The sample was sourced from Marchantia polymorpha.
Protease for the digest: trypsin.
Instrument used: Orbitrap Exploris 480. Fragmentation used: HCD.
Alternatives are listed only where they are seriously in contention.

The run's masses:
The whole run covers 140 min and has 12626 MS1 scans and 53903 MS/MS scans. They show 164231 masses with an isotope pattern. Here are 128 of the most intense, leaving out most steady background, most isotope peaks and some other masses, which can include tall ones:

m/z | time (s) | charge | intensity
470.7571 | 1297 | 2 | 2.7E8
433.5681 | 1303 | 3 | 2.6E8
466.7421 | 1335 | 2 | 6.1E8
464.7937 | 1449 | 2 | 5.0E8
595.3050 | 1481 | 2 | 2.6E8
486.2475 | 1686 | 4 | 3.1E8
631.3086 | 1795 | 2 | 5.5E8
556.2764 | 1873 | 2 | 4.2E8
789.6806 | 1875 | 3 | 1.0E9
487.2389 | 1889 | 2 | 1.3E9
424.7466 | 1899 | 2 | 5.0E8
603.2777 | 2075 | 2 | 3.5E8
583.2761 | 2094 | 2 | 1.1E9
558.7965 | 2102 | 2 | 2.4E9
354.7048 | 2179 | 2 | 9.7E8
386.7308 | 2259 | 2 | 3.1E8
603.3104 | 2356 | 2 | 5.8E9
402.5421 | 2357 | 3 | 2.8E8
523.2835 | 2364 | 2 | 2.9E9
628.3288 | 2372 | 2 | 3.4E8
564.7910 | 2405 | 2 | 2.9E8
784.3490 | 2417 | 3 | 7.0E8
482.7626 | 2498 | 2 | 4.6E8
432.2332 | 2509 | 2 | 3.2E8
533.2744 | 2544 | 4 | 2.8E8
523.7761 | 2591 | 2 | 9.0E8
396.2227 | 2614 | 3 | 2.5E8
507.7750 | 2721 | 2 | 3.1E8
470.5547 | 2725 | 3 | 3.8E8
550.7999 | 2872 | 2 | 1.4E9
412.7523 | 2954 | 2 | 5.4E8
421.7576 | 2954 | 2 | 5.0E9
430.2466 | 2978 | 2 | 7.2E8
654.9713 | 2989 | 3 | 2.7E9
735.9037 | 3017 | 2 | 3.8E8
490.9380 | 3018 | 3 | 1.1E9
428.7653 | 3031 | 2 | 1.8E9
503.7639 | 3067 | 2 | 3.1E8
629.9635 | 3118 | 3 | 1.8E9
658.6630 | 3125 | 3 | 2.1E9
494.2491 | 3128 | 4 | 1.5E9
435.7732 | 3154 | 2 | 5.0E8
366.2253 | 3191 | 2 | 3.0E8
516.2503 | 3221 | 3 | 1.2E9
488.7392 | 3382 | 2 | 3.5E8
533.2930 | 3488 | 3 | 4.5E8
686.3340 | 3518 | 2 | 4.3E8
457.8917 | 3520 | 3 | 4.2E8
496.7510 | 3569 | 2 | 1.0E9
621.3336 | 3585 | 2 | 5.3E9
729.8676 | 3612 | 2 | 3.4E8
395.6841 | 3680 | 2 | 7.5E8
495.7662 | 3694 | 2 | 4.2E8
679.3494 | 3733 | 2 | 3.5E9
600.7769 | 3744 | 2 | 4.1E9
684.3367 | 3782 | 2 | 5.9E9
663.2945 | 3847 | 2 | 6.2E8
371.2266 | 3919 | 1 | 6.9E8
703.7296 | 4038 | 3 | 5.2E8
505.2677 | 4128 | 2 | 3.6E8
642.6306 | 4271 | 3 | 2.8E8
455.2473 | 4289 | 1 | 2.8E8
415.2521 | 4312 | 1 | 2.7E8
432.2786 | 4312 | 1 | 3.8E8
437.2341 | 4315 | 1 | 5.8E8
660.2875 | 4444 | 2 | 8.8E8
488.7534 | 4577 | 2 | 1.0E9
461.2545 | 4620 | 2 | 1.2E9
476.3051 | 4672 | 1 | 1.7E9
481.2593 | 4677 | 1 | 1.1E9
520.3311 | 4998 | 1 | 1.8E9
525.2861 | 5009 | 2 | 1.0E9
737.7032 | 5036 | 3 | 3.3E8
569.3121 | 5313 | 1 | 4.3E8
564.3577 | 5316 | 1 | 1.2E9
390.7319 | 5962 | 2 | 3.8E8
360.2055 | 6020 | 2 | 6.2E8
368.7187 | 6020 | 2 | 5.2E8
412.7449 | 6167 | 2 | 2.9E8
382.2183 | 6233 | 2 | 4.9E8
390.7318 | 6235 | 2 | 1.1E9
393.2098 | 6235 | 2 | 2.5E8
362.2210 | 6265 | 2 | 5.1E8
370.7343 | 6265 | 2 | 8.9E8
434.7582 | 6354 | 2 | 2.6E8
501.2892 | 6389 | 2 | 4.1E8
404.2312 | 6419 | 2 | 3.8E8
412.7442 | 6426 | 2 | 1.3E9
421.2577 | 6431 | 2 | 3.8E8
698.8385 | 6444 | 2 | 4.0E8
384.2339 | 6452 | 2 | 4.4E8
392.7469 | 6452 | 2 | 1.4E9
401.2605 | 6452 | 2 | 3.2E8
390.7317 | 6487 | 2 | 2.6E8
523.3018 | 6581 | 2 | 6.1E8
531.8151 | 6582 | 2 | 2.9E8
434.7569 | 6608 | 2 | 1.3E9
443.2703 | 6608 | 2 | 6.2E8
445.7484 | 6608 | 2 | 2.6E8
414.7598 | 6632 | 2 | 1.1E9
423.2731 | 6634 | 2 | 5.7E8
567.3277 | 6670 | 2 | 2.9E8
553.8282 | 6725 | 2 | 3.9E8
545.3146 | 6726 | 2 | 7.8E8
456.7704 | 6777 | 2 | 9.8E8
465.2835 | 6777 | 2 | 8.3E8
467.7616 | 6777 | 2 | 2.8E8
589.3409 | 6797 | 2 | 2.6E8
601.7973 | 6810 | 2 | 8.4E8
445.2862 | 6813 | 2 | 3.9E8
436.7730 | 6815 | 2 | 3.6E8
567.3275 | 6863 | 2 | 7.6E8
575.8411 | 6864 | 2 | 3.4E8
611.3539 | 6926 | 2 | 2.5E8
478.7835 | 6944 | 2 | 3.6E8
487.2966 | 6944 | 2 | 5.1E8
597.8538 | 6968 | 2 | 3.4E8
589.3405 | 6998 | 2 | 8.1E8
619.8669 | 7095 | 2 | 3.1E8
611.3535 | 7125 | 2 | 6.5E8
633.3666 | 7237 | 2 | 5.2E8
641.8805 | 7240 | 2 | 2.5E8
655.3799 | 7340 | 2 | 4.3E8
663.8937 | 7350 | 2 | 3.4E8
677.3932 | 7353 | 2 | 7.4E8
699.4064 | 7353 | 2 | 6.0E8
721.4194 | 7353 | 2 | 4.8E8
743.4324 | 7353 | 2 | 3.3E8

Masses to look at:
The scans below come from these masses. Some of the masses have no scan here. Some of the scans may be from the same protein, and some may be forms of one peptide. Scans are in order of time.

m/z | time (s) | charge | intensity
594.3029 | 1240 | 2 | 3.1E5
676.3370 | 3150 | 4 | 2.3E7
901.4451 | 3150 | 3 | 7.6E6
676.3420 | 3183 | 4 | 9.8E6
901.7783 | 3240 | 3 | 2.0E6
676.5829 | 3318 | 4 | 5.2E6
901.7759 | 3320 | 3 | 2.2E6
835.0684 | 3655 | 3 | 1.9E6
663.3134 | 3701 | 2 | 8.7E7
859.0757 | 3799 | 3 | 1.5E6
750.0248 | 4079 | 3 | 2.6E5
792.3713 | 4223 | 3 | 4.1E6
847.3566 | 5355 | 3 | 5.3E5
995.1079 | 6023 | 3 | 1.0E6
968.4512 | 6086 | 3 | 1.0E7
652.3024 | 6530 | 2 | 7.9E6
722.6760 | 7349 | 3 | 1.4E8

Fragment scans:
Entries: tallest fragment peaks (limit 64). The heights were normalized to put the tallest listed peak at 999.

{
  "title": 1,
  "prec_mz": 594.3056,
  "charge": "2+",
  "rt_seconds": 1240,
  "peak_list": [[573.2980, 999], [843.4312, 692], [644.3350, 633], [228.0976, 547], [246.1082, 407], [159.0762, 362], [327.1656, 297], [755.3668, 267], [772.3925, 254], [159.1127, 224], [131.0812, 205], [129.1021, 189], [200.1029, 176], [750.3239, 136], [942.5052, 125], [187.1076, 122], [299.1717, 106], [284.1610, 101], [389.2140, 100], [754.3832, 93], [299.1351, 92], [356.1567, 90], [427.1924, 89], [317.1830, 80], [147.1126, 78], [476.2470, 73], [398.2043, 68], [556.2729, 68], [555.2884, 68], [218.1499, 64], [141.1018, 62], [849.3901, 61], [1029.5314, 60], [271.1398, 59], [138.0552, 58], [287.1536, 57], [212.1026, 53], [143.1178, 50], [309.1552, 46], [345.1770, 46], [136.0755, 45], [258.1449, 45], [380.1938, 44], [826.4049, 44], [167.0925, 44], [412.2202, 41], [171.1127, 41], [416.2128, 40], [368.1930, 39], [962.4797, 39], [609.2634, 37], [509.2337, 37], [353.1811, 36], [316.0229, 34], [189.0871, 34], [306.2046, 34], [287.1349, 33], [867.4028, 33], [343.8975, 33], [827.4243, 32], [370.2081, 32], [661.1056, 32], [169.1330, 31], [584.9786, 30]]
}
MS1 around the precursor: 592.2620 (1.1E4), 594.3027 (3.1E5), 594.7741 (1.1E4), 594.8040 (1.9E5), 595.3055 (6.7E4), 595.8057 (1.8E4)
Ion assignments: 573.30 y6, 843.43 y9, 644.34 y7, 228.10 b3-H2O, 246.11 b3, 159.08 b2, 327.17 b4-H2O, 755.37 y8-NH3, 772.39 y8, 159.11 int(SV-CO), 131.08 a2, 129.10 y1-H2O, 200.10 int(AQ), 942.51 y10, 187.11 int(SV), 299.17 int(VAQ), 389.21 y4, 754.38 y8-H2O, 356.16 int(PSGN), 427.19 int(PSGNA), 317.18 a4, 147.11 y1, 476.25 y5, 398.20 b5-H2O, 556.27 y6-NH3, 555.29 y6-H2O, 218.15 y2, 1029.53 y11, 271.14 int(AQA), 287.15 y6²⁺, 143.12 int(VA-CO), 345.18 b4, 258.14 int(ASV), 826.40 y9-NH3, 171.11 int(VA), 416.21 b5, 368.19 int(AQAP), 370.21 int(VAQA)
Match: SASVAQAPSGNAK
Confidence: 0.99

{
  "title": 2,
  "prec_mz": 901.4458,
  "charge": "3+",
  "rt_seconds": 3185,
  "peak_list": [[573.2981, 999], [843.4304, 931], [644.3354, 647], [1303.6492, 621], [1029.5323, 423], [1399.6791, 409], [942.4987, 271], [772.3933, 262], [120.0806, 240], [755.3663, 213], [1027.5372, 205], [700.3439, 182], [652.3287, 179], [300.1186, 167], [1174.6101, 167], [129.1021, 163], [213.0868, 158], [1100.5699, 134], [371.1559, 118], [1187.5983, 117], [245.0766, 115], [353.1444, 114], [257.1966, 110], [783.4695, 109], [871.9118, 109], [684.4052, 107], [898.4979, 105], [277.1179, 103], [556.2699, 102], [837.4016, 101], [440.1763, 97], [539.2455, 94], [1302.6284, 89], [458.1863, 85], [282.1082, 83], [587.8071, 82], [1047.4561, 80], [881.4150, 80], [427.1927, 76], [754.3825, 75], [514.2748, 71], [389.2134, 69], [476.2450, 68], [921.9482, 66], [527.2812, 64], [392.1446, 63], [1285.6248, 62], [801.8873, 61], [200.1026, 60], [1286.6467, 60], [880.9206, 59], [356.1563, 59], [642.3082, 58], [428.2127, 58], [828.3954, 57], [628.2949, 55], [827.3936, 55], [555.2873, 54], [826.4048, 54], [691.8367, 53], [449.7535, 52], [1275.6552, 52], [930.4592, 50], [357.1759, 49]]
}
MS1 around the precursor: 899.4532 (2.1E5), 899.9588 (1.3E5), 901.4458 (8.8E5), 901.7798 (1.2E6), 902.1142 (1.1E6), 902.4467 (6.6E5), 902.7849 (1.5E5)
Against scan 1, the neutral mass is about 1514.72 Da heavier. Recurring here: that scan's y4, y5, y6, y7, y8, y9, y10 and y11.
Ion assignments: 573.30 y6, 843.43 y9, 644.34 y7, 1303.65 b12, 1029.53 y11, 1399.68 y15, 942.50 y10, 772.39 y8, 120.08 imm. F, 755.37 y8-NH3, 1027.54 b10, 700.34 y15²⁺, 652.33 b12²⁺, 300.12 int(PDS), 1174.61 b11, 129.10 b2²⁺, 213.09 int(PD), 1100.57 y12, 371.16 int(PDSA), 1187.60 y13, 245.08 int(DE), 257.20 b2, 783.47 b8, 871.91 b17-H2O²⁺, 684.41 b7, 898.50 b9, 277.12 int(EF), 556.27 y6-NH3, 837.40 b16²⁺, 1302.63 y14, 458.19 int(PDSAS), 282.11 int(PDS-H2O), 587.81 b11²⁺, 881.42 b17²⁺+i, 427.19 int(PSGNA), 754.38 y8-H2O, 514.27 b10²⁺, 389.21 y4, 476.25 y5, 921.95 b18-NH3²⁺, 527.28 int(PTSAAV), 392.14 int(DEF), 801.89 b15²⁺, 200.10 int(AQ), 880.92 b17²⁺, 356.16 int(PSGN), 428.21 int(PTSAA), 828.40 b16-H2O²⁺, 555.29 y6-H2O, 826.40 y9-NH3, 691.84 y15-NH3²⁺, 449.75 b9²⁺, 1275.66 a12, 930.46 b18²⁺, 357.18 int(PTSA)
Match: KKPTSAAVDEFEPDSASVAQAPSGNAK
Confidence: 0.99

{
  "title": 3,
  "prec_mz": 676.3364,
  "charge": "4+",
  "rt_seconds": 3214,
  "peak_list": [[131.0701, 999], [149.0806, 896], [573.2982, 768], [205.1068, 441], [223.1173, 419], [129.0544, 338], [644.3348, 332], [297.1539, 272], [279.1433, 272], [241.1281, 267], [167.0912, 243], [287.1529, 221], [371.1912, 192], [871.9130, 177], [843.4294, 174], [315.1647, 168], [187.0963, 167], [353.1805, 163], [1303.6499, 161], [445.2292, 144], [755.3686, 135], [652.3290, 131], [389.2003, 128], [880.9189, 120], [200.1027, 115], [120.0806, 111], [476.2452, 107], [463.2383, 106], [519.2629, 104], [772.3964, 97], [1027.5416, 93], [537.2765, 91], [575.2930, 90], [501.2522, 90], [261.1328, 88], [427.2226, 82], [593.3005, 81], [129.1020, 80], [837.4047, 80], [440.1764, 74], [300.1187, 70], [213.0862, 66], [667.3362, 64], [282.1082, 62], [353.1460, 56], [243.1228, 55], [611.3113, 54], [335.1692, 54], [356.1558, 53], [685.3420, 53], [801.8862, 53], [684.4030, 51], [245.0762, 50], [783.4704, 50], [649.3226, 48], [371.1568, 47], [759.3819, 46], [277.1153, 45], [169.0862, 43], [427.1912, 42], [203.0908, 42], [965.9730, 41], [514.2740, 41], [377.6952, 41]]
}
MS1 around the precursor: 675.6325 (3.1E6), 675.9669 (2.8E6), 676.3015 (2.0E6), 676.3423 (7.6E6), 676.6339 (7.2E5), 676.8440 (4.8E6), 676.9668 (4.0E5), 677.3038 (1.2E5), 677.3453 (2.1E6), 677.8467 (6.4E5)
Same neutral mass as scan 2, in a different charge state and at about the same time. Shared peaks include that scan's b15²⁺, b16²⁺, b17²⁺, y5, y6, y7, y8 and y9.
Ion assignments: 573.30 y6, 644.33 y7, 297.15 int(QAP), 287.15 y6²⁺, 871.91 b17-H2O²⁺, 843.43 y9, 315.16 y3-NH3, 1303.65 b12, 755.37 y8-NH3, 652.33 b12²⁺, 880.92 b17²⁺, 120.08 imm. F, 476.25 y5, 463.24 y10-NH3²⁺, 772.40 y8, 1027.54 b10, 129.10 b2²⁺, 837.40 b16²⁺, 300.12 int(PDS), 282.11 int(PDS-H2O), 356.16 int(PSGN), 801.89 b15²⁺, 684.40 b7, 783.47 b8, 371.16 int(PDSA), 427.19 int(PSGNA), 965.97 b19²⁺, 514.27 b10²⁺, 377.70 y8-H2O²⁺
Match: KKPTSAAVDEFEPDSASVAQAPSGNAK
Confidence: 0.99

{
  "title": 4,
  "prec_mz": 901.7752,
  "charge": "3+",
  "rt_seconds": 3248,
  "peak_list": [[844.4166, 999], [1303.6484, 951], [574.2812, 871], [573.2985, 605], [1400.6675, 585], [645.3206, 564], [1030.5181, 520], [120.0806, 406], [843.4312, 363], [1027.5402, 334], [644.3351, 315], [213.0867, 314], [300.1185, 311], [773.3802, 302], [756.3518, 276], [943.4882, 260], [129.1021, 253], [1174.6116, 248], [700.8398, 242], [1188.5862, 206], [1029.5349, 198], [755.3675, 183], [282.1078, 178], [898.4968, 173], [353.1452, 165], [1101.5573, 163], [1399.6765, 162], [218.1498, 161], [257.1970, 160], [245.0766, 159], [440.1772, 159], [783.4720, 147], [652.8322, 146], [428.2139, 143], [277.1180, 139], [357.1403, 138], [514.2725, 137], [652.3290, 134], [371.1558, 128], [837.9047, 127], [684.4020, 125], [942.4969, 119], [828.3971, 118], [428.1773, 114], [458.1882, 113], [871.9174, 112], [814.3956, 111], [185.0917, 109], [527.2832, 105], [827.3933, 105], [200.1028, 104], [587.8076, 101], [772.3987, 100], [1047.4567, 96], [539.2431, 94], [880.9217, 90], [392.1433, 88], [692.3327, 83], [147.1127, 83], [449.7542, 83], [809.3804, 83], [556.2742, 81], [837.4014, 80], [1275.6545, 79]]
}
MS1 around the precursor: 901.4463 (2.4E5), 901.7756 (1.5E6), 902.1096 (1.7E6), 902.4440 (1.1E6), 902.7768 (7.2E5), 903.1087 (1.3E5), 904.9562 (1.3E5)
Compared with scan 3, this peptide measures about 0.99 Da heavier. Recurring here: that scan's b7, b8, b10, b10²⁺, b12, b12²⁺, b16²⁺ and b17²⁺. Moved by the same mass: that scan's y6 to 574.28, y7 to 645.32, y8 to 773.38, y9 to 844.42.
Ion assignments: 844.42 y9, 1303.65 b12, 574.28 y6, 1400.67 y15, 645.32 y7, 1030.52 y11, 120.08 imm. F, 1027.54 b10, 213.09 int(PD), 300.12 int(PDS), 773.38 y8, 756.35 y8-NH3, 943.49 y10, 129.10 b2²⁺, 1174.61 b11, 700.84 y15²⁺, 1188.59 y13, 755.37 y8-H2O, 282.11 int(PDS-H2O), 898.50 b9, 1101.56 y12, 218.15 y2, 257.20 b2, 245.08 int(DE), 783.47 b8, 652.83 b12²⁺+i, 428.21 int(PTSAA), 277.12 int(EF), 357.14 int(PSGN[Deamidated]), 514.27 b10²⁺, 652.33 b12²⁺, 371.16 int(PDSA), 837.90 b16²⁺+i, 684.40 b7, 828.40 b16-H2O²⁺, 428.18 int(PSGN[Deamidated]A), 458.19 int(PDSAS), 871.92 b17-H2O²⁺, 185.09 int(PS), 527.28 int(PTSAAV), 827.39 y9-NH3, 200.10 int(AQ), 587.81 b11²⁺, 880.92 b17²⁺, 392.14 int(DEF), 147.11 y1, 449.75 b9²⁺, 556.27 y6-H2O, 837.40 b16²⁺, 1275.65 a12
Match: KKPTSAAVDEFEPDSASVAQAPSGN[Deamidated]AK
Confidence: 0.98

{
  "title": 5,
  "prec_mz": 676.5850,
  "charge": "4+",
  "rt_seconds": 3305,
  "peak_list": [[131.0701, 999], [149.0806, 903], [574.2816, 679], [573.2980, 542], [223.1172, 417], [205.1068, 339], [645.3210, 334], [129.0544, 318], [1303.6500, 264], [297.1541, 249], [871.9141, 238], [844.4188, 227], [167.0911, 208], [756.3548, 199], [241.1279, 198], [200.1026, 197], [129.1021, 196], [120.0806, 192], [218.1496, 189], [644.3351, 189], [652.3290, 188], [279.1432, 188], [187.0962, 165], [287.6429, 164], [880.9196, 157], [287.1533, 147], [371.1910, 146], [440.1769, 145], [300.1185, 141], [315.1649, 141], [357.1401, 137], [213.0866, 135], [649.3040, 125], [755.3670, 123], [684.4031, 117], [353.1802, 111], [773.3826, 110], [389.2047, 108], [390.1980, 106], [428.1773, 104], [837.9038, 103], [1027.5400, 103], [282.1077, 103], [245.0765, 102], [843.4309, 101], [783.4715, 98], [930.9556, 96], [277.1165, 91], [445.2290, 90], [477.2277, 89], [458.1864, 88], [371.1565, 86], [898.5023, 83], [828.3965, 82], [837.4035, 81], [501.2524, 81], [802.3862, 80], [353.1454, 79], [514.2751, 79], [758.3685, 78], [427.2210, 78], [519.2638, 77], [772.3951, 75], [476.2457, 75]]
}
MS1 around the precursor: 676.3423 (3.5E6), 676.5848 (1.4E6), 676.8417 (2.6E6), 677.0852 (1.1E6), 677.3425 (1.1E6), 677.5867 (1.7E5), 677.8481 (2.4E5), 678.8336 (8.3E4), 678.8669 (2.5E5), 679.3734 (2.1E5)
Ion assignments: 573.30 y6, 1303.65 b12, 297.15 int(QAP), 871.91 b17-H2O²⁺, 756.35 y16-NH3²⁺, 129.10 b2²⁺, 120.08 imm. F, 218.15 y2, 644.34 y7, 652.33 b12²⁺, 880.92 b17²⁺, 287.15 y6²⁺, 300.12 int(PDS), 315.16 y3-NH3, 755.37 y8-NH3, 684.40 b7, 837.90 b16²⁺+i, 1027.54 b10, 282.11 int(PDS-H2O), 843.43 y9, 783.47 b8, 458.19 int(PDSAS), 371.16 int(PDSA), 898.50 b9, 828.40 b16-H2O²⁺, 837.40 b16²⁺, 514.28 b10²⁺, 758.37 b14²⁺, 772.40 y8, 476.25 y5
Match: KKPTSAAVDEFEPDSASVAQAPSGNAK at M+1
Confidence: 0.55
Competing matches: KKPTSAAVDEFEPDSASVAQAPSGN[Deamidated]AK - 0.35; something unlisted - 0.10
Deamidation and a 13C precursor both add about 1 Da.

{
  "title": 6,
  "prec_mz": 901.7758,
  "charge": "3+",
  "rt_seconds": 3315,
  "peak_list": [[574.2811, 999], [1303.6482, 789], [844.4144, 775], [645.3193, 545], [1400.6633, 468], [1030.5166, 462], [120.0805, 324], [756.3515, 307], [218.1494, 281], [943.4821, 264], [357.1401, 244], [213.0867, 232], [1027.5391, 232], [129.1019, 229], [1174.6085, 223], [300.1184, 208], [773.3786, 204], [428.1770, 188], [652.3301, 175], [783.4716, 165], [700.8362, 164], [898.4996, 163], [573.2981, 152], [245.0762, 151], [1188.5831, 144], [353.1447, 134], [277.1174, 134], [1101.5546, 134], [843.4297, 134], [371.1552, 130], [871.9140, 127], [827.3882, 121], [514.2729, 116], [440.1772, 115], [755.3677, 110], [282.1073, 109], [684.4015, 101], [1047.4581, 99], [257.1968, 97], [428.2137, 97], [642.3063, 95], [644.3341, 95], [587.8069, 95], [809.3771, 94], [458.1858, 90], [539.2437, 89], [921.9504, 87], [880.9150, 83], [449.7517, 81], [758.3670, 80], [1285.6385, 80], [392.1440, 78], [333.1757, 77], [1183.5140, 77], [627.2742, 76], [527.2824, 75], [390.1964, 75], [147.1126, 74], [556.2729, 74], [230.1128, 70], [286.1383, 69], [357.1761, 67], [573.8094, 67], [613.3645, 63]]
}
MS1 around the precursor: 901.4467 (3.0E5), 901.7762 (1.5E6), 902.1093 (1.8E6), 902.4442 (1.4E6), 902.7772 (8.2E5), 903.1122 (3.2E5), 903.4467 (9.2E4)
The same precursor as scan 4. Shared peaks include that scan's y8, y9, y10, y11, y12, y13, y15 and y15²⁺.
Ion assignments: 574.28 y6, 1303.65 b12, 844.41 y9, 645.32 y7, 1400.66 y15, 1030.52 y11, 120.08 imm. F, 756.35 y8-NH3, 218.15 y2, 943.48 y10, 357.14 int(PSGN[Deamidated]), 213.09 int(PD), 1027.54 b10, 129.10 b2²⁺, 1174.61 b11, 300.12 int(PDS), 773.38 y8, 428.18 int(PSGN[Deamidated]A), 652.33 b12²⁺, 783.47 b8, 700.84 y15²⁺, 898.50 b9, 245.08 int(DE), 1188.58 y13, 277.12 int(EF), 1101.55 y12, 371.16 int(PDSA), 871.91 b17-H2O²⁺, 827.39 y9-NH3, 514.27 b10²⁺, 755.37 y8-H2O, 282.11 int(PDS-H2O), 684.40 b7, 257.20 b2, 428.21 int(PTSAA), 587.81 b11²⁺, 458.19 int(PDSAS), 880.92 b17²⁺, 449.75 b9²⁺, 758.37 b14²⁺, 1285.64 b12-H2O, 392.14 int(DEF), 333.18 y3, 527.28 int(PTSAAV), 390.20 y4, 147.11 y1, 556.27 y6-H2O, 230.11 y5-H2O²⁺, 286.14 int(PTS), 357.18 int(PTSA), 613.36 b6
Match: KKPTSAAVDEFEPDSASVAQAPSGN[Deamidated]AK
Confidence: 0.99

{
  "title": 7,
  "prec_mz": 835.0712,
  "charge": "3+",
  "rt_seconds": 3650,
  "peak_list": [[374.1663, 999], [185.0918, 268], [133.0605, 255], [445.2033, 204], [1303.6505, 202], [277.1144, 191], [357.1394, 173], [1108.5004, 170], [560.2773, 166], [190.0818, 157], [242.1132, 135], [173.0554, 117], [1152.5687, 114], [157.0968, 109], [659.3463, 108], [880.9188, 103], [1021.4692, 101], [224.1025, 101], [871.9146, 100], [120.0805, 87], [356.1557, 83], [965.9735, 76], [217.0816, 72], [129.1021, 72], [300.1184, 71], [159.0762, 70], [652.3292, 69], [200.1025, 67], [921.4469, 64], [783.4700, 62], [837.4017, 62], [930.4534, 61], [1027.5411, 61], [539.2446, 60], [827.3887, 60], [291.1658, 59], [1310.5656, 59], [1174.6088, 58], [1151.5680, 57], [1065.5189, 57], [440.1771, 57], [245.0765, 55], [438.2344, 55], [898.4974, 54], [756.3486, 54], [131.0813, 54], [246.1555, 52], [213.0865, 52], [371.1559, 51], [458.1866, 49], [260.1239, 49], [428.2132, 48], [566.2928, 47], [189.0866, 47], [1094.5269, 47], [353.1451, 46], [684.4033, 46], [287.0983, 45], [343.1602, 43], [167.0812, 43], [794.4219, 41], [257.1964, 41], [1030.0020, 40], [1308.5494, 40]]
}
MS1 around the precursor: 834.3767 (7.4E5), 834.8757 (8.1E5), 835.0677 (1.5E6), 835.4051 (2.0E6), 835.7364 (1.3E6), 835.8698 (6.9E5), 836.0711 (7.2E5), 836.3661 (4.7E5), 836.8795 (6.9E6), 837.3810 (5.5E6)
Relative to scan 2, this peptide measures about 199.12 Da lighter. Shared peaks include that scan's b9, b10, b11, b12, b12²⁺, b16²⁺, b17²⁺ and b18²⁺. Moved by the same mass: scan 2's y5 to 277.11 (y3 here), y6 to 374.17 (y4 here), y7 to 445.20 (y5 here).
Ion assignments: 374.17 y4, 185.09 int(PS), 133.06 y1, 445.20 y5, 1303.65 b12, 277.11 y3, 357.14 y4-NH3, 190.08 y2, 242.11 int(PSG), 173.06 y2-NH3, 157.10 int(PS-CO), 880.92 b17²⁺, 224.10 int(PSG-H2O), 871.91 b17-H2O²⁺, 120.08 imm. F, 356.16 y4-H2O, 965.97 b19²⁺, 217.08 int(DE-CO), 129.10 b2²⁺, 300.12 int(PDS), 159.08 int(SA), 652.33 b12²⁺, 200.10 int(AQ), 921.45 b18-H2O²⁺, 783.47 b8, 837.40 b16²⁺, 930.45 b18²⁺, 1027.54 b10, 1174.61 b11, 1065.52 b21²⁺, 245.08 int(DE), 898.50 b9, 131.08 int(SA-CO), 213.09 int(PD), 371.16 int(PDSA), 458.19 int(PDSAS), 260.12 int(TSA), 428.21 int(PTSAA), 189.09 int(TS), 684.40 b7, 167.08 int(PS-H2O), 257.20 b2, 1030.00 b20²⁺
Match: KKPTSAAVDEFEPDSASVAQAPSGN
Confidence: 0.99

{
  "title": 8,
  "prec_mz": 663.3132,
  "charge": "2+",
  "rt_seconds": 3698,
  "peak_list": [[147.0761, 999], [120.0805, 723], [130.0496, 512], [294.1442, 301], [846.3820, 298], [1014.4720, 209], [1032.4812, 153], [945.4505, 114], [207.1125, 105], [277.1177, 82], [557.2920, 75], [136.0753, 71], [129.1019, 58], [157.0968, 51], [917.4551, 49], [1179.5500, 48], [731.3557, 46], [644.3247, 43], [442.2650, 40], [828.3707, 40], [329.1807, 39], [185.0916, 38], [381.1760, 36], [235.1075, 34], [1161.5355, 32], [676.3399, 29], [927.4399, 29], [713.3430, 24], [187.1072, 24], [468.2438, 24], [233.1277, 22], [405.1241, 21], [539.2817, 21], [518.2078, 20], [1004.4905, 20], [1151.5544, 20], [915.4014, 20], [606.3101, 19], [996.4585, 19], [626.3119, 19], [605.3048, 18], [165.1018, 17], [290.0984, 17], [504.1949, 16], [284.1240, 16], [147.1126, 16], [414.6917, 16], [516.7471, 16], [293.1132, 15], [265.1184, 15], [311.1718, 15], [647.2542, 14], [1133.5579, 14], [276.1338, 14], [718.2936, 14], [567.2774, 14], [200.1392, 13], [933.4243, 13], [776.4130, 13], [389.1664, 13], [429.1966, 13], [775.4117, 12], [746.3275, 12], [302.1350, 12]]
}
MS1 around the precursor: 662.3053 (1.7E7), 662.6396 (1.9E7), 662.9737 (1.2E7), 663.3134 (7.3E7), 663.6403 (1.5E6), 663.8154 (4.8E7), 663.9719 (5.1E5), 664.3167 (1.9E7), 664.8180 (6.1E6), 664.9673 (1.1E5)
Ion assignments: 147.08 y1, 120.08 imm. F, 130.05 y1-NH3, 294.14 y2, 846.38 b8, 1014.47 b10-H2O, 1032.48 b10, 945.45 b9, 207.11 int(SF-CO), 277.12 y2-NH3, 557.29 b5, 917.46 a9, 1179.55 b11, 731.36 b7, 644.32 b6, 442.27 b4, 828.37 b8-H2O, 329.18 b3, 381.18 y3, 235.11 int(SF), 1161.54 b11-H2O, 927.44 b9-H2O, 713.34 b7-H2O, 187.11 int(VS), 405.12 int(DSSD), 539.28 b5-H2O, 1004.49 a10, 1151.55 a11, 626.31 b6-H2O, 290.10 int(DSS), 284.12 int(SDV-H2O), 414.69 b8-H2O²⁺, 516.75 b10²⁺, 311.17 b3-H2O, 276.13 y2-H2O, 200.14 b2, 389.17 int(SSDV), 429.20 int(AELD), 302.14 int(SDV)
Match: KAELDSSDVSFQ
Confidence: 0.99

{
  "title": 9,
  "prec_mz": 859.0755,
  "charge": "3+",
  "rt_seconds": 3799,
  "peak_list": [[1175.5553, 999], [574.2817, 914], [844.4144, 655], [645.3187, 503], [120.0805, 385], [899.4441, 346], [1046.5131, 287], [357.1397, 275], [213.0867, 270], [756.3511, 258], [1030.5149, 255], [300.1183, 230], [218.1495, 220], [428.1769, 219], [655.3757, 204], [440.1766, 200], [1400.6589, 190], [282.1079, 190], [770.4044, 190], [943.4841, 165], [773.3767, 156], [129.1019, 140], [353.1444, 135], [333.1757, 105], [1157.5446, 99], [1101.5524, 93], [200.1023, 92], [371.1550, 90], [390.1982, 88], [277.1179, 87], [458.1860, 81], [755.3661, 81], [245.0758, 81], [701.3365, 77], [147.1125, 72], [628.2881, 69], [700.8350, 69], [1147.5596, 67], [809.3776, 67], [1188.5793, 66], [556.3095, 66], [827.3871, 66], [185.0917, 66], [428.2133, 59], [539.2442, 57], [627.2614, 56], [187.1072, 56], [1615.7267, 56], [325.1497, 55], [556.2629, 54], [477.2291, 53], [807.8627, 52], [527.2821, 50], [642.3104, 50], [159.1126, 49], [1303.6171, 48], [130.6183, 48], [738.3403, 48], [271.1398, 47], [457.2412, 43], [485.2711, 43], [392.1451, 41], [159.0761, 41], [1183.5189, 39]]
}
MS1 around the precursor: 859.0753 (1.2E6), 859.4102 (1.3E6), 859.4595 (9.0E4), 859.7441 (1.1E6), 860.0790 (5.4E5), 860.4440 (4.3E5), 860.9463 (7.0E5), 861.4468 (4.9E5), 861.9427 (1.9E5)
Relative to scan 4, this peptide measures about 128.10 Da lighter. The peaks in common include scan 4's y8, y9, y10, y11, y12, y13, y15 and y15²⁺. Shifted by that mass: scan 4's b7 to 556.31 (b6 here), b8 to 655.38 (b7 here), b9 to 770.40 (b8 here), b10 to 899.44 (b9 here), b11 to 1046.51 (b10 here).
Ion assignments: 1175.56 b11, 574.28 y6, 844.41 y9, 645.32 y7, 120.08 imm. F, 899.44 b9, 1046.51 b10, 357.14 int(PSGN[Deamidated]), 213.09 int(PD), 756.35 y8-NH3, 1030.51 y11, 300.12 int(PDS), 218.15 y2, 428.18 int(PSGN[Deamidated]A), 655.38 b7, 1400.66 y15, 282.11 int(PDS-H2O), 770.40 b8, 943.48 y10, 773.38 y8, 129.10 y1-H2O, 333.18 y3, 1157.54 b11-H2O, 1101.55 y12, 200.10 int(AQ), 371.16 int(PDSA), 390.20 y4, 277.12 int(EF), 458.19 int(PDSAS), 755.37 y8-H2O, 245.08 int(DE), 701.34 y15²⁺+i, 147.11 y1, 628.29 y7-NH3, 700.84 y15²⁺, 1147.56 a11, 1188.58 y13, 556.31 b6, 827.39 y9-NH3, 185.09 int(PS), 428.21 int(PTSAA), 187.11 int(SV), 477.23 y5, 807.86 b16-H2O²⁺, 527.28 int(PTSAAV), 159.11 int(SV-CO), 1303.62 y14, 271.14 int(AQA), 485.27 b5, 392.15 int(DEF), 159.08 int(SA)
Match: KPTSAAVDEFEPDSASVAQAPSGN[Deamidated]AK
Confidence: 0.99

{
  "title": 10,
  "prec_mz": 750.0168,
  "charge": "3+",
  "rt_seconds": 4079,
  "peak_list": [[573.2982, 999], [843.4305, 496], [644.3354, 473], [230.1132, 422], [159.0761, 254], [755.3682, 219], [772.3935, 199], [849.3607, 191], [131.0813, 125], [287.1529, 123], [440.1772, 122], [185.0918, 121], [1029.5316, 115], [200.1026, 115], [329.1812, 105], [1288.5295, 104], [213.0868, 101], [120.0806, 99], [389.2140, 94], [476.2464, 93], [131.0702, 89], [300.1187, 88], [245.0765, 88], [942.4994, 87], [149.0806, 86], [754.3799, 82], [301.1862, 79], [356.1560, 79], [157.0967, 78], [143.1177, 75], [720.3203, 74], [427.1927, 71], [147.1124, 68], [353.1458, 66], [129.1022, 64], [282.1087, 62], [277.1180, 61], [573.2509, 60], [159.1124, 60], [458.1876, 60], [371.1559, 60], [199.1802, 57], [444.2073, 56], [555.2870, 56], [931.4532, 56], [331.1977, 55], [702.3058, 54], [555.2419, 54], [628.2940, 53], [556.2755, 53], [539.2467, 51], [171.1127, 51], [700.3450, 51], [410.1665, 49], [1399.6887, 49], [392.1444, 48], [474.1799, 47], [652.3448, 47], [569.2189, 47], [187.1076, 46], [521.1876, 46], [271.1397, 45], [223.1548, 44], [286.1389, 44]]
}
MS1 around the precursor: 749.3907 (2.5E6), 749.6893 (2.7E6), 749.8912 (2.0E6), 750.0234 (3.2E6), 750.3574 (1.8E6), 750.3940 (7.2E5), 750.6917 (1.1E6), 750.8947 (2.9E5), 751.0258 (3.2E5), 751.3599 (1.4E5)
Against scan 2, the neutral mass is about 454.29 Da lighter. Recurring here: scan 2's y6, y7, y8, y9, y10, y11, y15 and y15²⁺. Moved by the same mass: that scan's b7 to 230.11 (b3 here), b8 to 329.18 (b4 here), b9 to 444.21 (b5 here), b10 to 573.25 (b6 here), b11 to 720.32 (b7 here).
Ion assignments: 573.30 y6, 843.43 y9, 644.34 y7, 230.11 b3, 159.08 b2, 755.37 y8-NH3, 772.39 y8, 849.36 b8, 131.08 a2, 287.15 y6²⁺, 185.09 int(PS), 1029.53 y11, 200.10 int(AQ), 329.18 b4, 1288.53 b13-H2O, 213.09 int(PD), 120.08 imm. F, 389.21 y4, 476.25 y5, 300.12 int(PDS), 245.08 int(DE), 942.50 y10, 754.38 y8-H2O, 301.19 a4, 356.16 int(PSGN), 157.10 int(PS-CO), 143.12 int(AV-CO), 720.32 b7, 427.19 int(PSGNA), 147.11 y1, 129.10 y1-H2O, 282.11 int(PDS-H2O), 277.12 int(EF), 573.25 b6, 159.11 int(SV-CO), 458.19 int(PDSAS), 371.16 int(PDSA), 444.21 b5, 555.29 y6-H2O, 702.31 b7-H2O, 555.24 b6-H2O, 556.28 y6-NH3, 171.11 int(AV), 700.35 y15²⁺, 1399.69 y15, 392.14 int(DEF), 187.11 int(SV), 521.19 int(DEFE), 271.14 int(AQA), 286.14 int(AVD)
Match: SAAVDEFEPDSASVAQAPSGNAK
Confidence: 0.99

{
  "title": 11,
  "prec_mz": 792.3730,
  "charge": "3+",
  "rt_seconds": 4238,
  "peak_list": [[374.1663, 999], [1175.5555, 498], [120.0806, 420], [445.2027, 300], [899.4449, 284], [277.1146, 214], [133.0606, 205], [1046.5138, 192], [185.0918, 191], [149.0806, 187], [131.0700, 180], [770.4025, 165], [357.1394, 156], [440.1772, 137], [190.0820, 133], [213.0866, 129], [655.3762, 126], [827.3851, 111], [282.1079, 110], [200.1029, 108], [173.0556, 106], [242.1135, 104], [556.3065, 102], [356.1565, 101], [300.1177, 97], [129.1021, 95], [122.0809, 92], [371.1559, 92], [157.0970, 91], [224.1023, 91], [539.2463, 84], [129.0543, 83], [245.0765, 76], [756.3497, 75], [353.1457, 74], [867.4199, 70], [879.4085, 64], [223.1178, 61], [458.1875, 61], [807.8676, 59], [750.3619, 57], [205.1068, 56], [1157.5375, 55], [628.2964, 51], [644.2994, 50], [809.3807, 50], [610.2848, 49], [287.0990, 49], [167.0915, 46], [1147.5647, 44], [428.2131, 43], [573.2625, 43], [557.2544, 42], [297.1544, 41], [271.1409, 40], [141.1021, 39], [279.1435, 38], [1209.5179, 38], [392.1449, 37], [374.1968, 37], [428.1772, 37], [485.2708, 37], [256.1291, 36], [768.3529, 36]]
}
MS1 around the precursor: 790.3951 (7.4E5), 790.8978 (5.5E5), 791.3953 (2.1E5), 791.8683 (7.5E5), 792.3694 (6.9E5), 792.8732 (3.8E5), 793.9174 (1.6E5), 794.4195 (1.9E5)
Relative to scan 7, the neutral mass is about 128.09 Da lighter. Shared peaks include that scan's y1, y2, y3, y4 and y5. Shifted by that mass: scan 7's b7 to 556.31 (b6 here), b8 to 655.38 (b7 here), b9 to 770.40 (b8 here), b10 to 899.44 (b9 here), b11 to 1046.51 (b10 here).
Ion assignments: 374.17 y4, 1175.56 b11, 120.08 imm. F, 445.20 y5, 899.44 b9, 277.11 y3, 133.06 y1, 1046.51 b10, 185.09 int(PS), 770.40 b8, 357.14 y4-NH3, 190.08 y2, 213.09 int(PD), 655.38 b7, 282.11 int(PDS-H2O), 200.10 int(AQ), 173.06 y2-NH3, 242.11 int(PSG), 556.31 b6, 356.16 y4-H2O, 300.12 int(PDS), 371.16 int(PDSA), 157.10 int(PS-CO), 224.10 int(PSG-H2O), 245.08 int(DE), 458.19 int(PDSAS), 807.87 b16-H2O²⁺, 1157.54 b11-H2O, 628.30 b12-NH3²⁺, 644.30 y7, 1147.56 a11, 428.21 int(PTSAA), 573.26 y6, 557.25 int(PDSASV), 297.15 int(QAP), 271.14 int(AQA), 392.14 int(DEF), 428.18 y5-NH3, 485.27 b5, 256.13 int(APS)
Match: KPTSAAVDEFEPDSASVAQAPSGN
Confidence: 0.99

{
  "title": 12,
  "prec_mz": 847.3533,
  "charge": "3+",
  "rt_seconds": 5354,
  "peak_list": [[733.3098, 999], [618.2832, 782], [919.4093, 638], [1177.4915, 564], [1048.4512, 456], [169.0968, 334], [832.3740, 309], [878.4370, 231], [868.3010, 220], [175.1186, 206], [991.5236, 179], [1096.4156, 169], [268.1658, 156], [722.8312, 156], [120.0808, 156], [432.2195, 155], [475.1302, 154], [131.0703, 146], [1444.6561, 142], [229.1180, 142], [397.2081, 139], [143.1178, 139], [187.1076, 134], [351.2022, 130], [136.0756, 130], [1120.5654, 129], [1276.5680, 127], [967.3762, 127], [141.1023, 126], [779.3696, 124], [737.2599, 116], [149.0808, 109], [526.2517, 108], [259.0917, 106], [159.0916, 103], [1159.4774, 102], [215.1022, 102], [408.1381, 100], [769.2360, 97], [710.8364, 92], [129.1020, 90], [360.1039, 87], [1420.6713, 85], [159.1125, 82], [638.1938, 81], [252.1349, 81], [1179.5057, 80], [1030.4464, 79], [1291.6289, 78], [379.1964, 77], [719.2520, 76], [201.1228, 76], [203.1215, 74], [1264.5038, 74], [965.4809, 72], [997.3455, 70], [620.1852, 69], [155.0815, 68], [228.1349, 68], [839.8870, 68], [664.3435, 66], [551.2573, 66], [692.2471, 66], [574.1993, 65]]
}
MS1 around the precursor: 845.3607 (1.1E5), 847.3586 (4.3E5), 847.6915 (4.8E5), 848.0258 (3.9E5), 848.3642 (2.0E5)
Ion assignments: 733.31 y6, 618.28 y5, 919.41 y8, 1177.49 y10, 1048.45 y9, 169.10 int(PA), 832.37 y7, 868.30 b7, 175.12 y1, 1096.42 b9, 268.17 int(PAV), 722.83 y13²⁺, 432.22 y3, 475.13 int(DDDE), 1444.66 y13, 229.12 int(VE), 397.21 int(VEPA), 187.11 a2, 136.08 imm. Y, 1276.57 y11, 967.38 b8, 141.10 int(PA-CO), 737.26 b6, 526.25 int(PAVEE), 259.09 int(EE), 1159.48 y10-H2O, 215.10 b2, 408.14 int(DEY), 360.10 int(DDE), 1030.45 y9-H2O, 719.25 b6-H2O, 201.12 int(VE-CO), 1264.50 b11, 574.20 b5
Match: VDDDEYMVEPAVEESVN[Deamidated]GEQER
Confidence: 0.99

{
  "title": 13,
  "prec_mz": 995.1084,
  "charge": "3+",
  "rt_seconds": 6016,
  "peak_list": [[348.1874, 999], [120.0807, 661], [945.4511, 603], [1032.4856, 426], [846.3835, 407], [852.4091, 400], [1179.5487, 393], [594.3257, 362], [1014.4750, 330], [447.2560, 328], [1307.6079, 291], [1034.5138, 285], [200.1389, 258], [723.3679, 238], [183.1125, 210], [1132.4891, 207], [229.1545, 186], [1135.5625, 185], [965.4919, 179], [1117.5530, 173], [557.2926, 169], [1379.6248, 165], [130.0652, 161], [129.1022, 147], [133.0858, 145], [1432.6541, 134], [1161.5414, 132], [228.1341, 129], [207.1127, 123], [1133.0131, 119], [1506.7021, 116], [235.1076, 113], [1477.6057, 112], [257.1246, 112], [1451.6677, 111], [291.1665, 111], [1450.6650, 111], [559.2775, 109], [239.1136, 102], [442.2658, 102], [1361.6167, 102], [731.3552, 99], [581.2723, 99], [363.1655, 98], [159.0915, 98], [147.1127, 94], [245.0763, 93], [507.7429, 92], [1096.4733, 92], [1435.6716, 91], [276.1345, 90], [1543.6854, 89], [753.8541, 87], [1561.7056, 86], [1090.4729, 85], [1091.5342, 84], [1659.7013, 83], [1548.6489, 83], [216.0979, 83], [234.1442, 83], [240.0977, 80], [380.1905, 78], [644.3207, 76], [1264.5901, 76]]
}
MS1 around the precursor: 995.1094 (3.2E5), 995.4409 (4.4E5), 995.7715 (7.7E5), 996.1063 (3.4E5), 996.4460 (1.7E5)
Compared with scan 8, this peptide measures about 1657.69 Da heavier. The peaks in common include scan 8's b4, b5, b6, b7, b8, b9, b10 and b11.
Ion assignments: 348.19 y4, 120.08 imm. F, 945.45 b9, 1032.49 b10, 846.38 b8, 852.41 y8, 1179.55 b11, 594.33 y6, 1014.48 b10-H2O, 447.26 y5, 1307.61 b12, 1034.51 y10-H3PO4, 200.14 b2, 723.37 y7, 183.11 b2-NH3, 1132.49 y10, 1135.56 y11-H3PO4, 965.49 y9, 557.29 b5, 1379.62 y13-H3PO4, 129.10 y1-H2O, 1161.54 b11-H2O, 207.11 int(SF-CO), 1506.70 b14, 235.11 int(SF), 1477.61 y13, 257.12 int(QQ), 1451.67 y14-H3PO4+i, 291.17 y3, 1450.67 y14-H3PO4, 442.27 b4, 731.36 b7, 581.27 b11-H2O²⁺, 363.17 int(SFQ), 147.11 y1, 245.08 int(DE), 507.74 b10-H2O²⁺, 1435.67 b13, 276.13 int(FQ), 753.85 b14²⁺, 1548.65 y14, 234.14 y2, 644.32 b6
Match: KAELDSSDVSFQQADETS[Phospho]LEEFVGGSK
Confidence: 0.98

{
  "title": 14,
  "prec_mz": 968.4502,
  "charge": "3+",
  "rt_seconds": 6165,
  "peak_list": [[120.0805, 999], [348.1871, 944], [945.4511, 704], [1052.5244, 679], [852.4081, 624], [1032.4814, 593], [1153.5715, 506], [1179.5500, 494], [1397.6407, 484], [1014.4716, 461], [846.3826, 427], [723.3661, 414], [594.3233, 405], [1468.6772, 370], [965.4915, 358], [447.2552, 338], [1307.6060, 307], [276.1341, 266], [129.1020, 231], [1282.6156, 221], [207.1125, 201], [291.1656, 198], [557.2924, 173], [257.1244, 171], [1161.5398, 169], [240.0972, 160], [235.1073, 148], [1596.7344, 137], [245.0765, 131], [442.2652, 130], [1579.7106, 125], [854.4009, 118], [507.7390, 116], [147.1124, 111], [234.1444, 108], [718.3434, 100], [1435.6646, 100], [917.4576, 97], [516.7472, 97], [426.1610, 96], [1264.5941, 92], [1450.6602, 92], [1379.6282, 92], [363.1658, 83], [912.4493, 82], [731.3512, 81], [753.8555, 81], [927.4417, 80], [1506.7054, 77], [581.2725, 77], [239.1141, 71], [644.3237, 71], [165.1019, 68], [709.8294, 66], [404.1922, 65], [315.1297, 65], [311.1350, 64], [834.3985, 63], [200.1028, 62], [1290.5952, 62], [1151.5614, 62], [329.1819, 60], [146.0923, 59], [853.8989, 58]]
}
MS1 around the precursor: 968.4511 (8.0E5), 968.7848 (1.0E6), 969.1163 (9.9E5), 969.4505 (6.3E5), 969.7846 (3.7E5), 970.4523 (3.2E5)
Compared with scan 13, this peptide measures about 79.97 Da lighter. The peaks in common include scan 13's y2, y3, y4, y5, y6, y7, y8 and y9. Shifted by that mass: that scan's y10 to 1052.52, y13 to 1397.64, y14 to 1468.68.
Ion assignments: 120.08 imm. F, 348.19 y4, 945.45 b9, 1052.52 y10, 852.41 y8, 1032.48 b10, 1153.57 y11, 1179.55 b11, 1397.64 y13, 1014.47 b10-H2O, 846.38 b8, 723.37 y7, 594.32 y6, 1468.68 y14, 965.49 y9, 447.26 y5, 1307.61 b12, 276.13 int(FQ), 129.10 y1-H2O, 1282.62 y12, 207.11 int(SF-CO), 291.17 y3, 557.29 b5, 257.12 int(QQ), 1161.54 b11-H2O, 235.11 int(SF), 1596.73 y15, 245.08 int(DE), 442.27 b4, 1579.71 y15-NH3, 854.40 y16-H2O²⁺+i, 507.74 b10-H2O²⁺, 147.11 y1, 234.14 y2, 718.34 b13²⁺, 1435.66 b13, 917.46 a9, 516.75 b10²⁺, 1264.59 y12-H2O, 1450.66 y14-H2O, 1379.63 y13-H2O, 363.17 int(SFQ), 731.35 b7, 753.86 b14²⁺, 927.44 b9-H2O, 1506.71 b14, 581.27 b11-H2O²⁺, 644.32 b6, 709.83 b13-NH3²⁺, 404.19 int(FQQ), 315.13 int(QAD), 834.40 y8-H2O, 200.10 int(QA), 1151.56 a11, 329.18 b3, 853.90 y16-H2O²⁺
Match: KAELDSSDVSFQQADETSLEEFVGGSK
Confidence: 0.99

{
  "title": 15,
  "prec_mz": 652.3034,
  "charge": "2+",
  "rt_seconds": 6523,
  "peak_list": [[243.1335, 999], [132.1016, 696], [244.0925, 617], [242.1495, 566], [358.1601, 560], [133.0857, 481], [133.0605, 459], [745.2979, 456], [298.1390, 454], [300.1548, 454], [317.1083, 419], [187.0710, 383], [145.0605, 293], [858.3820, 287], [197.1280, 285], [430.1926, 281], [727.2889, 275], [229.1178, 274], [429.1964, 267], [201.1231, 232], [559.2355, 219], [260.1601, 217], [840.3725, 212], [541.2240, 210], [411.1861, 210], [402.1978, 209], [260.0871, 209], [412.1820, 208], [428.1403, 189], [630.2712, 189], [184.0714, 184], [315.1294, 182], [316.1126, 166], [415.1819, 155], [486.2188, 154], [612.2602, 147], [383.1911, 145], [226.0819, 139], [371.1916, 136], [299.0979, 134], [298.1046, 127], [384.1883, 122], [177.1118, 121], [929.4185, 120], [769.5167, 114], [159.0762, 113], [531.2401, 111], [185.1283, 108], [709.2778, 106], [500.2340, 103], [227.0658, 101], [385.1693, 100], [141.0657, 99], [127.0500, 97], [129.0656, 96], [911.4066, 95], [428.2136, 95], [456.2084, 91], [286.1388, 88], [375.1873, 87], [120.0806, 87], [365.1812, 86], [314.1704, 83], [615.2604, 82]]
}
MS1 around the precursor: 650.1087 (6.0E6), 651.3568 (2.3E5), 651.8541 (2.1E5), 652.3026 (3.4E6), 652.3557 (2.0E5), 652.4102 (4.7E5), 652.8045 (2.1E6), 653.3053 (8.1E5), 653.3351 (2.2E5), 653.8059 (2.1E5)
Ion assignments: 243.13 y2-NH3, 132.10 y1, 244.09 int(DQ), 242.15 y2-H2O, 358.16 y3-NH3, 745.30 b8, 300.15 int(ADL), 317.11 b4, 187.07 int(AD), 145.06 b2, 858.38 b9, 430.19 b5, 727.29 b8-H2O, 229.12 int(DL), 429.20 y4-NH3, 201.12 int(DL-CO), 559.24 b6, 260.16 y2, 840.37 b9-H2O, 541.22 b6-H2O, 402.20 a5, 260.09 int(SGD), 412.18 b5-H2O, 630.27 b7, 184.07 b3-H2O, 315.13 int(ADQ), 316.11 int(EAD), 415.18 int(GDLE), 612.26 b7-H2O, 371.19 int(ADLA), 299.10 b4-H2O, 298.10 int(EAD-H2O), 929.42 b10, 159.08 int(AD-CO), 531.24 a6, 185.13 int(LA), 127.05 b2-H2O, 911.41 b10-H2O, 428.21 y4-H2O, 286.14 int(GDL), 375.19 y3, 314.17 int(LEA)
Match: GSGDLEADLADQL
Confidence: 0.99

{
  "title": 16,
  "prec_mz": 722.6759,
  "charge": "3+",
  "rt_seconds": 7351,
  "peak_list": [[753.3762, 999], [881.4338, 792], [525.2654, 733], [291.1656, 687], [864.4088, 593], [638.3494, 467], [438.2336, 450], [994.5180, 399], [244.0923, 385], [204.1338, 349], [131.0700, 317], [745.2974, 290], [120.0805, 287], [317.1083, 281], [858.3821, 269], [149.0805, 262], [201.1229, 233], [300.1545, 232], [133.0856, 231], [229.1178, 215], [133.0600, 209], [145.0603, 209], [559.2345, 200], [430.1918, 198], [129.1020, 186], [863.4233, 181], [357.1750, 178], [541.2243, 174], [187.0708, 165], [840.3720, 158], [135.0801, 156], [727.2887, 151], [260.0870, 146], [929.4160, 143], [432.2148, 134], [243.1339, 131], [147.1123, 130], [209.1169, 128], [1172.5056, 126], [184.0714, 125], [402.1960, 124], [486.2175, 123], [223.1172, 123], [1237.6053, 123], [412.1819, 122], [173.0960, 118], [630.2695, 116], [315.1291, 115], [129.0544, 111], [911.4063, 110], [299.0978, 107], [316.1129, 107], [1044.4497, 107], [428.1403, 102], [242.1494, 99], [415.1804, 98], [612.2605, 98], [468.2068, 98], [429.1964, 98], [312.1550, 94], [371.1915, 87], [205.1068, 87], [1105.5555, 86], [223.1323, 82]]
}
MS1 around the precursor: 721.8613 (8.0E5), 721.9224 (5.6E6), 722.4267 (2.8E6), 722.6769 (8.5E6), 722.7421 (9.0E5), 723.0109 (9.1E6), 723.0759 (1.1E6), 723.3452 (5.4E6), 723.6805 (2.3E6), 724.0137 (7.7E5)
Relative to scan 15, the neutral mass is about 862.41 Da heavier. Recurring here: scan 15's b2, b4, b5, b6, b7, b8, b9 and b10. Shifted by that mass: that scan's y1 to 994.52 (y9 here), y3 to 1237.61 (y11 here).
Ion assignments: 753.38 y7, 881.43 y8, 525.27 y5, 291.17 y3, 864.41 y8-NH3, 638.35 y6, 438.23 y4, 994.52 y9, 244.09 int(DQ), 204.13 y2, 745.30 b8, 120.08 imm. F, 317.11 b4, 858.38 b9, 201.12 int(LS), 300.15 int(ADL), 229.12 int(DL), 145.06 b2, 559.23 b6, 430.19 b5, 129.10 y1-H2O, 863.42 y8-H2O, 357.18 int(DQL), 541.22 b6-H2O, 187.07 int(AD), 840.37 b9-H2O, 727.29 b8-H2O, 260.09 int(SGD), 929.42 b10, 432.21 y8-H2O²⁺, 243.13 int(LE), 147.11 y1, 1172.51 b12, 184.07 b3-H2O, 402.20 a5, 1237.61 y11, 412.18 b5-H2O, 630.27 b7, 315.13 int(ADQ), 911.41 b10-H2O, 299.10 b4-H2O, 316.11 int(EAD), 1044.45 b11, 242.15 int(QL), 415.18 int(GDLE), 612.26 b7-H2O, 429.20 int(DLEA), 371.19 int(ADLA), 1105.56 y10-NH3
Match: GSGDLEADLADQLQDLSFSGK
Confidence: 0.99

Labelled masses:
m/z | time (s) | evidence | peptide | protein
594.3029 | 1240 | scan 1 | SASVAQAPSGNAK | Eukaryotic translation initiation factor 5B (A0A176VVP8)
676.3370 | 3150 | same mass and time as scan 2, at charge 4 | KKPTSAAVDEFEPDSASVAQAPSGNAK | Eukaryotic translation initiation factor 5B (A0A176VVP8)
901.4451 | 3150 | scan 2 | KKPTSAAVDEFEPDSASVAQAPSGNAK | Eukaryotic translation initiation factor 5B (A0A176VVP8)
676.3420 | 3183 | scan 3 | KKPTSAAVDEFEPDSASVAQAPSGNAK | Eukaryotic translation initiation factor 5B (A0A176VVP8)
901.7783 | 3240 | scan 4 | KKPTSAAVDEFEPDSASVAQAPSGN[Deamidated]AK | Eukaryotic translation initiation factor 5B (A0A176VVP8)
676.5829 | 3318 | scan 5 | KKPTSAAVDEFEPDSASVAQAPSGNAK at M+1 (uncertain) | Eukaryotic translation initiation factor 5B (A0A176VVP8)
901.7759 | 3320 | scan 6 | KKPTSAAVDEFEPDSASVAQAPSGN[Deamidated]AK | Eukaryotic translation initiation factor 5B (A0A176VVP8)
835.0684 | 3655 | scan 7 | KKPTSAAVDEFEPDSASVAQAPSGN | Eukaryotic translation initiation factor 5B (A0A176VVP8)
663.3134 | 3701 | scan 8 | KAELDSSDVSFQ | Eukaryotic translation initiation factor 5B (A0A176VVP8)
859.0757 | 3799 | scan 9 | KPTSAAVDEFEPDSASVAQAPSGN[Deamidated]AK | Eukaryotic translation initiation factor 5B (A0A176VVP8)
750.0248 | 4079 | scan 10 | SAAVDEFEPDSASVAQAPSGNAK | Eukaryotic translation initiation factor 5B (A0A176VVP8)
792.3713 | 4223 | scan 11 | KPTSAAVDEFEPDSASVAQAPSGN | Eukaryotic translation initiation factor 5B (A0A176VVP8)
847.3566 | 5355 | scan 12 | VDDDEYMVEPAVEESVN[Deamidated]GEQER | Eukaryotic translation initiation factor 5B (A0A176VVP8)
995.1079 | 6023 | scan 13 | KAELDSSDVSFQQADETS[Phospho]LEEFVGGSK | Eukaryotic translation initiation factor 5B (A0A176VVP8)
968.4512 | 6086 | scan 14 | KAELDSSDVSFQQADETSLEEFVGGSK | Eukaryotic translation initiation factor 5B (A0A176VVP8)
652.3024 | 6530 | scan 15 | GSGDLEADLADQL | Eukaryotic translation initiation factor 5B (A0A176VVP8)
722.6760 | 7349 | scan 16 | GSGDLEADLADQLQDLSFSGK | Eukaryotic translation initiation factor 5B (A0A176VVP8)

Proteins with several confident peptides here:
- Scans 1, 2, 3, 4, 5, 6, 7, 8, 9, 10, 11, 12, 13, 14, 15 and 16: 11 peptides of Eukaryotic translation initiation factor 5B (AXG93_4242s1090, A0A176VVP8). These scans cover residues 4-30, 40-82 and 92-118 of its 1601 residues.